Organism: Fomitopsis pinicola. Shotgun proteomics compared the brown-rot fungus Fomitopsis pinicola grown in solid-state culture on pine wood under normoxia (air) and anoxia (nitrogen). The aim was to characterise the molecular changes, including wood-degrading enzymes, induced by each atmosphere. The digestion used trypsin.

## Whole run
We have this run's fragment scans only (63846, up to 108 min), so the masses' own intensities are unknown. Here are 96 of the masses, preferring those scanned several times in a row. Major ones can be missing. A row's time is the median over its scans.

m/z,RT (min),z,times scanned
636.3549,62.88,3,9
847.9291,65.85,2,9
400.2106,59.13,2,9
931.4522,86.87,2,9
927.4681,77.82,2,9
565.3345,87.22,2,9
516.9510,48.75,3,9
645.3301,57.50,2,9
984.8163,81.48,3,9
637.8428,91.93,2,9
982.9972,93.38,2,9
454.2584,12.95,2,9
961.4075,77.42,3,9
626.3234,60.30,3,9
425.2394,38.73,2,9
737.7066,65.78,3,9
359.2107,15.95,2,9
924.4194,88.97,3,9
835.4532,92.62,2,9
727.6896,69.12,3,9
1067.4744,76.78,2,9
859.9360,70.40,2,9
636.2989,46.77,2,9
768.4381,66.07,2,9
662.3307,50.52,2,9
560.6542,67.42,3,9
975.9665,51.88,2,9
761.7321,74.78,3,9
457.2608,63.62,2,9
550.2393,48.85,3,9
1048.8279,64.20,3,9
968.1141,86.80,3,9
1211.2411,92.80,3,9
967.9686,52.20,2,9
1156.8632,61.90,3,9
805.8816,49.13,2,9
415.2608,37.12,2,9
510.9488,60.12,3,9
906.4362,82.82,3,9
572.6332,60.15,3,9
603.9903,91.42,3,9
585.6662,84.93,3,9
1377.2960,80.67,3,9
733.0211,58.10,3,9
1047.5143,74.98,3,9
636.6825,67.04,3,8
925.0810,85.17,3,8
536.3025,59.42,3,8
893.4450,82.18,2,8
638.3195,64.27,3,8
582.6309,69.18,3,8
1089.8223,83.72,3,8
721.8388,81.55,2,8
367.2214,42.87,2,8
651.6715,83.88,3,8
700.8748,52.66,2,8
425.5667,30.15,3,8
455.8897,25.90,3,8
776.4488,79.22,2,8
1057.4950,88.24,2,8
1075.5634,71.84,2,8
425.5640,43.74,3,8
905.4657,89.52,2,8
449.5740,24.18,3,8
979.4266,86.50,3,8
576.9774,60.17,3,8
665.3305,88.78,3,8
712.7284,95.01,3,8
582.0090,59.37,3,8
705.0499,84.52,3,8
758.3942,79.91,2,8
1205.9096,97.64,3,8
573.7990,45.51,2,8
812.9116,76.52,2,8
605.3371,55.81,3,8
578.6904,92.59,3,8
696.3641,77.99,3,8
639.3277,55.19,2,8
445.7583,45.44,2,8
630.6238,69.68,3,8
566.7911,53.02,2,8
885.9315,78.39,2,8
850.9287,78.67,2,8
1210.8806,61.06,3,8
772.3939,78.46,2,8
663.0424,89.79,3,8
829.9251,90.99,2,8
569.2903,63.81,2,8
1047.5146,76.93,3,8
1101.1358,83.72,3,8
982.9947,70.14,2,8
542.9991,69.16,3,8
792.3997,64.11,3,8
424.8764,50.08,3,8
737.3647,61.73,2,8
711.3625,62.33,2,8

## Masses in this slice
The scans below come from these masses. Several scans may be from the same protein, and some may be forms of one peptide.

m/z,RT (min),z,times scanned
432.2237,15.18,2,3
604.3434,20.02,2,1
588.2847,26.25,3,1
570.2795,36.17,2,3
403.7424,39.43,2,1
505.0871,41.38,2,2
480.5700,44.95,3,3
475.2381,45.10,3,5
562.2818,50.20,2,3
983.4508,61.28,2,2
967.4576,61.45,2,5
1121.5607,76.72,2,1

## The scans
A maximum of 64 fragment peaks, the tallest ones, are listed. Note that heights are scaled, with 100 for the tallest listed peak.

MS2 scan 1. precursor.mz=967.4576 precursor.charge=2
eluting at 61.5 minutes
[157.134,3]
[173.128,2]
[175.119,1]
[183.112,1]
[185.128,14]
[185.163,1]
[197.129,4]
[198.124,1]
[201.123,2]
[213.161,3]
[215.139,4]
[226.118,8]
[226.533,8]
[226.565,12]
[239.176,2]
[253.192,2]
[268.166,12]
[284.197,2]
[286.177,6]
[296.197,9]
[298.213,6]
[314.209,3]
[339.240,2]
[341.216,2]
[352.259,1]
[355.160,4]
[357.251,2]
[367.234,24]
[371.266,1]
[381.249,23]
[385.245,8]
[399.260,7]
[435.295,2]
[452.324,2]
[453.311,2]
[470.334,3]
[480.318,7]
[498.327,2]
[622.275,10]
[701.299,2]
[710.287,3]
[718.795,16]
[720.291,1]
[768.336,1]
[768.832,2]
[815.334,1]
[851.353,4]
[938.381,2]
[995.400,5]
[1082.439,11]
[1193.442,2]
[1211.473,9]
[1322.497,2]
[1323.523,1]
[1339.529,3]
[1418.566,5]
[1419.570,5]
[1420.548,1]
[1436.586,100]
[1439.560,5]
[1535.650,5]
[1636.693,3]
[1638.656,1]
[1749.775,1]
Call: IALTVPQESGSGGDTC(+57.02)WR
Certainty: firm
From: (4-O-methyl)-D-glucuronate--lignin esterase (FOMPIDRAFT_1054633, S8DUN0, Fomitopsis schrenkii)
Assignments: 175.12 is y1, 622.28 is y4, 851.35 is y7, 938.38 is y8, 995.40 is y9, 1082.44 is y10, 1211.47 is y11, 1339.53 is y12, 1436.59 is y13, 718.80 is y13++, 1535.65 is y14, 768.34 is y14++, 1636.69 is y15, 1749.78 is y16, 185.13 is b2, 298.21 is b3, 399.26 is b4, 498.33 is b5, 1322.50 is y12-NH3, 1418.57 is y13-H2O, 1419.57 is y13-NH3, 710.29 is y13-NH3++, 381.25 is b4-H2O, 480.32 is b5-H2O, 157.13 is a2, 371.27 is a4, 470.33 is a5, 173.13 is int TV-CO, 183.11 is int TV-H2O, 197.13 is int VP, 198.12 is int PQ-CO, 201.12 is int TV, 215.14 is int LT, 226.12 is int PQ, 268.17 is int ALT-H2O, 286.18 is int ALT, 296.20 is int LTV-H2O, 314.21 is int LTV, 355.16 is int PQE, 385.25 is int ALTV, 768.83 is y14++ isotope

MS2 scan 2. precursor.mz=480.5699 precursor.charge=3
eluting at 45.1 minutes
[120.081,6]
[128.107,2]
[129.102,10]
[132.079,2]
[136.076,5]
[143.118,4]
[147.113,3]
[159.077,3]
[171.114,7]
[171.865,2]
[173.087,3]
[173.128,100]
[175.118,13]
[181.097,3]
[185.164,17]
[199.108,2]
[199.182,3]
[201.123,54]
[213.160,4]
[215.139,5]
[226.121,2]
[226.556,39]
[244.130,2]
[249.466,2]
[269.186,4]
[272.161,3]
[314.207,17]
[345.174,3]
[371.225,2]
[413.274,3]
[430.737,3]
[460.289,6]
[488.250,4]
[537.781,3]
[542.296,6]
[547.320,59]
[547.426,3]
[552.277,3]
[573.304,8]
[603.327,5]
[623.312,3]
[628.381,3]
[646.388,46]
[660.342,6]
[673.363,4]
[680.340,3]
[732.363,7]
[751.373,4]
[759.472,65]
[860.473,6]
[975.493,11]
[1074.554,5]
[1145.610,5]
Call: DGKGALM(+15.99)AGAFETR
Certainty: good
From: (4-O-methyl)-D-glucuronate--lignin esterase (FOMPIDRAFT_1054633, S8DUN0, Fomitopsis schrenkii)
Assignments: 175.12 is y1, 552.28 is y4, 623.31 is y5, 680.34 is y6, 751.37 is y7, 542.30 is b6, 345.17 is b7++, 120.08 is imm(F)

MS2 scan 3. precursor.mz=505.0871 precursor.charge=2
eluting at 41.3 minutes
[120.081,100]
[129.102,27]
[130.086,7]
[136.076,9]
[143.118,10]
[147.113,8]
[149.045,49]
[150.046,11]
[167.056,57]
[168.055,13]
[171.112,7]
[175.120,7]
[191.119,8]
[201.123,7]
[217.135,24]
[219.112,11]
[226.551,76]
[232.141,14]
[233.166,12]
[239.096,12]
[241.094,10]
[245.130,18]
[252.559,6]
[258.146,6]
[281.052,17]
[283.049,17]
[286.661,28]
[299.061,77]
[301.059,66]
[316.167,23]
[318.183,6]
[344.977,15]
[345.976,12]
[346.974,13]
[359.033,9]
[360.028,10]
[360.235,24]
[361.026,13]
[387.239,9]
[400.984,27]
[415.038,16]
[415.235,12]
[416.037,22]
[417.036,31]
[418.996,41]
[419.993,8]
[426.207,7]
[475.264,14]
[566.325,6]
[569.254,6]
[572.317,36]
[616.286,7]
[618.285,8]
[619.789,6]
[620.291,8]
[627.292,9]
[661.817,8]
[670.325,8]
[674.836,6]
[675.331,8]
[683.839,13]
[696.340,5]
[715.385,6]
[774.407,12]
Call: none found

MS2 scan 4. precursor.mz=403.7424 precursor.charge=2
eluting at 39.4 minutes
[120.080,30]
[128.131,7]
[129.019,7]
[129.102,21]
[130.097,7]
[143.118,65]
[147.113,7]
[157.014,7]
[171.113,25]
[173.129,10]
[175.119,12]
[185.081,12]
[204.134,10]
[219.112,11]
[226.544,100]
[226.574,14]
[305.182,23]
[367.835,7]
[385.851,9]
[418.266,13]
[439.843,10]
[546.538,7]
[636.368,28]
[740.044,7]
Call: AVAFLTGK
Certainty: firm
From: Phosphatidyl-N-methylethanolamine N-methyltransferase (FOMPIDRAFT_99644, S8FCG9, Fomitopsis schrenkii)
Assignments: 147.11 is y1, 204.13 is y2, 305.18 is y3, 418.27 is y4, 636.37 is y6, 171.11 is b2, 129.10 is y1-H2O, 143.12 is a2, 219.11 is int AF, 120.08 is imm(F)

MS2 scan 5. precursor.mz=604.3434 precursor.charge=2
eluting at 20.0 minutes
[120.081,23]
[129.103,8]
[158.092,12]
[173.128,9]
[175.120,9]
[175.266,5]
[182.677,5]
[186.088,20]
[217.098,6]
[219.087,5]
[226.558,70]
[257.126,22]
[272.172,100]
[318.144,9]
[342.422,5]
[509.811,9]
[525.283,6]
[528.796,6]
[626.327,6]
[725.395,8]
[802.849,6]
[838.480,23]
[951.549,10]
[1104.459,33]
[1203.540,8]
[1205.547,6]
Call: NAAILVTHSGPK
Certainty: firm
From: Uncharacterized protein (FOMPIDRAFT_112377, S8FV05, Fomitopsis schrenkii)
Assignments: 525.28 is y5, 626.33 is y6, 725.40 is y7, 838.48 is y8, 186.09 is b2, 257.13 is b3, 129.10 is y1-H2O, 158.09 is a2

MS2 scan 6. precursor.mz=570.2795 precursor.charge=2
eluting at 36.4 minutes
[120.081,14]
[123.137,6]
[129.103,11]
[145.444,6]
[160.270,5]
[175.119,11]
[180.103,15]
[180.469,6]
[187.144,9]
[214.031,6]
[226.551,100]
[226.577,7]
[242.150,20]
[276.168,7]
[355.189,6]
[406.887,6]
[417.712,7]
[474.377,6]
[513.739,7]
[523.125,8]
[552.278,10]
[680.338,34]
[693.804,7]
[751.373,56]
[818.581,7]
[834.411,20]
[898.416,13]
Relative to scan 2, the neutral mass is about 300.14 Da lighter. Shared peaks include scan 2's y1, y4, y6 and y7. Moved by the same mass: that scan's b6 to 242.15 (b3 here).
Call: GALM(+15.99)AGAFETR
Certainty: firm
From: (4-O-methyl)-D-glucuronate--lignin esterase (FOMPIDRAFT_1054633, S8DUN0, Fomitopsis schrenkii)
Assignments: 175.12 is y1, 276.17 is y2, 552.28 is y4, 680.34 is y6, 751.37 is y7, 898.42 is y8, 242.15 is b3, 834.41 is y8-CH4SO, 120.08 is imm(F)

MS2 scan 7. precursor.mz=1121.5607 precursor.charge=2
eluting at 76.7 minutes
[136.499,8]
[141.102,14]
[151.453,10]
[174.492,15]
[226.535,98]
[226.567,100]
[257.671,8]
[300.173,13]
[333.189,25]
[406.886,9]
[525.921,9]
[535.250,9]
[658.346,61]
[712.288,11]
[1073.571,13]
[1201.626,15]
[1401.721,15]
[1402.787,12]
Call: LWYSGAYTVQTNTVPLDTGR
Certainty: good
From: Phosphatidyl-N-methylethanolamine N-methyltransferase (FOMPIDRAFT_99644, S8FCG9, Fomitopsis schrenkii)
Assignments: 333.19 is y3, 658.35 is y6, 1073.57 is y10, 1201.63 is y11, 1401.72 is y13, 300.17 is b2

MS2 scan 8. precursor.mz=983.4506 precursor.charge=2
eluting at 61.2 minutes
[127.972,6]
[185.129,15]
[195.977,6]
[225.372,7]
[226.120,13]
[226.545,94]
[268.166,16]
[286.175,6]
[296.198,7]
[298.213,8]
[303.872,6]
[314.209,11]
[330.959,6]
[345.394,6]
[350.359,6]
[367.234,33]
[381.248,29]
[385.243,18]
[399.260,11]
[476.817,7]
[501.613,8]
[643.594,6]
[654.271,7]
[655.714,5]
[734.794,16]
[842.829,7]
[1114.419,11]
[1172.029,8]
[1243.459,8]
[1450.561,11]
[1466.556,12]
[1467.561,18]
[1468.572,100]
Call: IALTVPQESGSGGDTC(+57.02)W(+31.99)R
Certainty: tentative
From: (4-O-methyl)-D-glucuronate--lignin esterase (FOMPIDRAFT_1054633, S8DUN0, Fomitopsis schrenkii), if the peptide is right
Assignments: 654.27 is y4, 1114.42 is y10, 1243.46 is y11, 1468.57 is y13, 734.79 is y13++, 185.13 is b2, 298.21 is b3, 399.26 is b4, 1450.56 is y13-H2O, 381.25 is b4-H2O, 226.12 is int PQ, 268.17 is int ALT-H2O, 286.18 is int ALT, 296.20 is int LTV-H2O, 314.21 is int LTV, 385.24 is int ALTV

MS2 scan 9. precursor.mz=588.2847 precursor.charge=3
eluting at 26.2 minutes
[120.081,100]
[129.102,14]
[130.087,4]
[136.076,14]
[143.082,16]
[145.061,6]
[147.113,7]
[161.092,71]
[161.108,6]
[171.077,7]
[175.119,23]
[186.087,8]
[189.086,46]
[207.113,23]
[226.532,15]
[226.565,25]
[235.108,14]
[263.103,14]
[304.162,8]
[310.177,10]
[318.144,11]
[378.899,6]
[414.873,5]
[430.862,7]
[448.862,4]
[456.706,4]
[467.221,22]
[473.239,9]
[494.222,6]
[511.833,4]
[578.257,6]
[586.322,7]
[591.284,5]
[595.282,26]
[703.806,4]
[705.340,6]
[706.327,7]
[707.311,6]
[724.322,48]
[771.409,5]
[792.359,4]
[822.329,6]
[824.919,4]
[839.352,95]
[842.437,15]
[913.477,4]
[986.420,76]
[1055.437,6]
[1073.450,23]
Call: KGQGGYNSEANAIYYK
Certainty: good
From: Phosphatidyl-N-methylethanolamine N-methyltransferase (FOMPIDRAFT_99644, S8FCG9, Fomitopsis schrenkii)
Assignments: 147.11 is y1, 310.18 is y2, 473.24 is y3, 586.32 is y4, 771.41 is y6, 842.44 is y7, 591.28 is b6, 705.34 is b7, 792.36 is b8, 129.10 is y1-H2O, 130.09 is y1-NH3, 136.08 is imm(Y)
Likely also present: TSFDEQYER (2+, m/z 587.75): 175.12 is y1, 189.09 is b2, 304.16 is y2, 467.22 is y3, 595.28 is y4, 724.32 is y5, 839.35 is y6, 986.42 is y7, 1073.45 is y8

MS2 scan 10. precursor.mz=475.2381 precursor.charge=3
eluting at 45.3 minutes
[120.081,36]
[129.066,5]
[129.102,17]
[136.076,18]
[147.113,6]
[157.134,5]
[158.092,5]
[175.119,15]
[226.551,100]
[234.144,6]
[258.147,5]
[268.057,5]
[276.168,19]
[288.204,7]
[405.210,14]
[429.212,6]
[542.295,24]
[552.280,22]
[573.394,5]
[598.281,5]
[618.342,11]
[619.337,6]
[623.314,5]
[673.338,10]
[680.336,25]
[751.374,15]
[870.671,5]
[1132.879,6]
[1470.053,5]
Compared with scan 2, the neutral mass is about 16.00 Da lighter. Recurring here: that scan's b6, y1, y4, y5, y6 and y7.
Call: DGKGALMAGAFETR
Certainty: firm
From: (4-O-methyl)-D-glucuronate--lignin esterase (FOMPIDRAFT_1054633, S8DUN0, Fomitopsis schrenkii)
Assignments: 175.12 is y1, 276.17 is y2, 405.21 is y3, 552.28 is y4, 623.31 is y5, 680.34 is y6, 751.37 is y7, 429.21 is b5, 542.30 is b6, 673.34 is b7, 158.09 is y1-NH3, 129.07 is int GA, 120.08 is imm(F)

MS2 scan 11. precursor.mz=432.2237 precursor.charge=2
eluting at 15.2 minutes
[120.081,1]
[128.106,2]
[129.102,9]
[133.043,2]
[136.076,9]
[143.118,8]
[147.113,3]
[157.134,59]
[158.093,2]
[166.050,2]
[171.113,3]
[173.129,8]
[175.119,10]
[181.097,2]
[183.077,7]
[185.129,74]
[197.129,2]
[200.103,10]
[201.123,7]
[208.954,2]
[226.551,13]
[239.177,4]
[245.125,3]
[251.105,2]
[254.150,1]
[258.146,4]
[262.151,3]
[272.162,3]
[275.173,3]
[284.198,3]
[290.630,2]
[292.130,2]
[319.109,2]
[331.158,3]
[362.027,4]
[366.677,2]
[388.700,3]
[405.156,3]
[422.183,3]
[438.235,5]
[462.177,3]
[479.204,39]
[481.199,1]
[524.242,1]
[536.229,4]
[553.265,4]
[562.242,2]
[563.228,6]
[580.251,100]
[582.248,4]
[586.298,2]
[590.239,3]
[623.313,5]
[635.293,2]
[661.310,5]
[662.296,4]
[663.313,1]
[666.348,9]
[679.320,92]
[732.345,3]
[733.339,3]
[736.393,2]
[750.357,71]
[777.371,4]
Call: IAVTGC(+57.02)SR
Certainty: firm
From: (4-O-methyl)-D-glucuronate--lignin esterase (FOMPIDRAFT_1054633, S8DUN0, Fomitopsis schrenkii)
Assignments: 175.12 is y1, 262.15 is y2, 422.18 is y3, 479.20 is y4, 580.25 is y5, 290.63 is y5++, 679.32 is y6, 750.36 is y7, 185.13 is b2, 284.20 is b3, 158.09 is y1-NH3, 245.13 is y2-NH3, 405.16 is y3-NH3, 462.18 is y4-NH3, 562.24 is y5-H2O, 563.23 is y5-NH3, 661.31 is y6-H2O, 662.30 is y6-NH3, 331.16 is y6-H2O++, 732.35 is y7-H2O, 366.68 is y7-H2O++, 157.13 is a2, 143.12 is int AV-CO, 171.11 is int AV, 173.13 is int VT-CO, 201.12 is int VT, 254.15 is int AVT-H2O, 258.15 is int VTG, 272.16 is int AVT, 319.11 is int TGC(+57.02), 133.04 is imm(C(cam))

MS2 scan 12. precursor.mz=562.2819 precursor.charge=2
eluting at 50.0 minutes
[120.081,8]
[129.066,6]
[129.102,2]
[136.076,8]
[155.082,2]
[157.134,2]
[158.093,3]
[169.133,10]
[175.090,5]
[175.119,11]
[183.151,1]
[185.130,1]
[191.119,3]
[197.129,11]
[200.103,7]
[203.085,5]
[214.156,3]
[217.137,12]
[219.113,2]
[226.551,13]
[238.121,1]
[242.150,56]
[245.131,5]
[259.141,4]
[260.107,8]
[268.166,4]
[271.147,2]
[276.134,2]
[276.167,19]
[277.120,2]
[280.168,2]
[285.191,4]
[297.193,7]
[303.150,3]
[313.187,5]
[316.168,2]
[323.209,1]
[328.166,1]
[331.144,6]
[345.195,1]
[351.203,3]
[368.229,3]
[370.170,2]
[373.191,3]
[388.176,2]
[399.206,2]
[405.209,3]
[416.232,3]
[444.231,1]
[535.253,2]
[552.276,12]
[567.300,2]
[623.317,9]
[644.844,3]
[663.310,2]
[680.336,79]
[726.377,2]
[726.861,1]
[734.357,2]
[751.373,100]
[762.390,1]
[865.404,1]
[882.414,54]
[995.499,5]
Compared with scan 6, the neutral mass is about 16.00 Da lighter. The peaks in common include scan 6's b3, y1, y2, y4, y6 and y7. Moved by the same mass: that scan's y8 to 882.41.
Call: GALMAGAFETR
Certainty: firm
From: (4-O-methyl)-D-glucuronate--lignin esterase (FOMPIDRAFT_1054633, S8DUN0, Fomitopsis schrenkii)
Assignments: 175.12 is y1, 276.17 is y2, 405.21 is y3, 552.28 is y4, 623.32 is y5, 680.34 is y6, 751.37 is y7, 882.41 is y8, 995.50 is y9, 129.07 is b2, 242.15 is b3, 373.19 is b4, 444.23 is b5, 158.09 is y1-NH3, 259.14 is y2-NH3, 535.25 is y4-NH3, 663.31 is y6-NH3, 214.16 is a3, 345.20 is a4, 416.23 is a5, 157.13 is int AL-CO, 175.09 is int MA-CO, 185.13 is int AL, 191.12 is int AF-CO, 200.10 is int AGA, 203.09 is int MA, 217.14 is int LM-CO, 219.11 is int AF, 245.13 is int LM, 260.11 is int MAG, 276.13 is int GAF, 277.12 is int FE, 316.17 is int ALM, 331.14 is int MAGA, 120.08 is imm(F)

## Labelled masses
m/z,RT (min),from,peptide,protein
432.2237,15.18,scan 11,IAVTGC(+57.02)SR,(4-O-methyl)-D-glucuronate--lignin esterase (S8DUN0)
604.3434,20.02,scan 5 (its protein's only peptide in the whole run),NAAILVTHSGPK,Uncharacterized protein (S8FV05) (rests on one peptide)
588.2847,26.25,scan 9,KGQGGYNSEANAIYYK,Phosphatidyl-N-methylethanolamine N-methyltransferase (S8FCG9)
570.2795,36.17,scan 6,GALM(+15.99)AGAFETR,(4-O-methyl)-D-glucuronate--lignin esterase (S8DUN0)
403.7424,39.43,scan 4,AVAFLTGK,Phosphatidyl-N-methylethanolamine N-methyltransferase (S8FCG9)
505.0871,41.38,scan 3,unknown,-
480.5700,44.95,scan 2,DGKGALM(+15.99)AGAFETR,(4-O-methyl)-D-glucuronate--lignin esterase (S8DUN0)
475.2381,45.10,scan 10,DGKGALMAGAFETR,(4-O-methyl)-D-glucuronate--lignin esterase (S8DUN0)
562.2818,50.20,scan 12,GALMAGAFETR,(4-O-methyl)-D-glucuronate--lignin esterase (S8DUN0)
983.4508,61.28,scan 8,IALTVPQESGSGGDTC(+57.02)W(+31.99)R (only a guess),"(4-O-methyl)-D-glucuronate--lignin esterase (S8DUN0), if the peptide is right"
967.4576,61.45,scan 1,IALTVPQESGSGGDTC(+57.02)WR,(4-O-methyl)-D-glucuronate--lignin esterase (S8DUN0)
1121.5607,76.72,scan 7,LWYSGAYTVQTNTVPLDTGR,Phosphatidyl-N-methylethanolamine N-methyltransferase (S8FCG9)

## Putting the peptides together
- Scans 1, 2, 6, 10, 11 and 12: 4 peptides of (4-O-methyl)-D-glucuronate--lignin esterase (FOMPIDRAFT_1054633, S8DUN0, Fomitopsis schrenkii). These scans cover residues 201-240 of its 396 residues. Scan 8 may belong here too.
- Scans 4, 7 and 9: 3 peptides of Phosphatidyl-N-methylethanolamine N-methyltransferase (FOMPIDRAFT_99644, S8FCG9, Fomitopsis schrenkii). These scans cover residues 206-225, 344-351 and 369-384 of its 898 residues.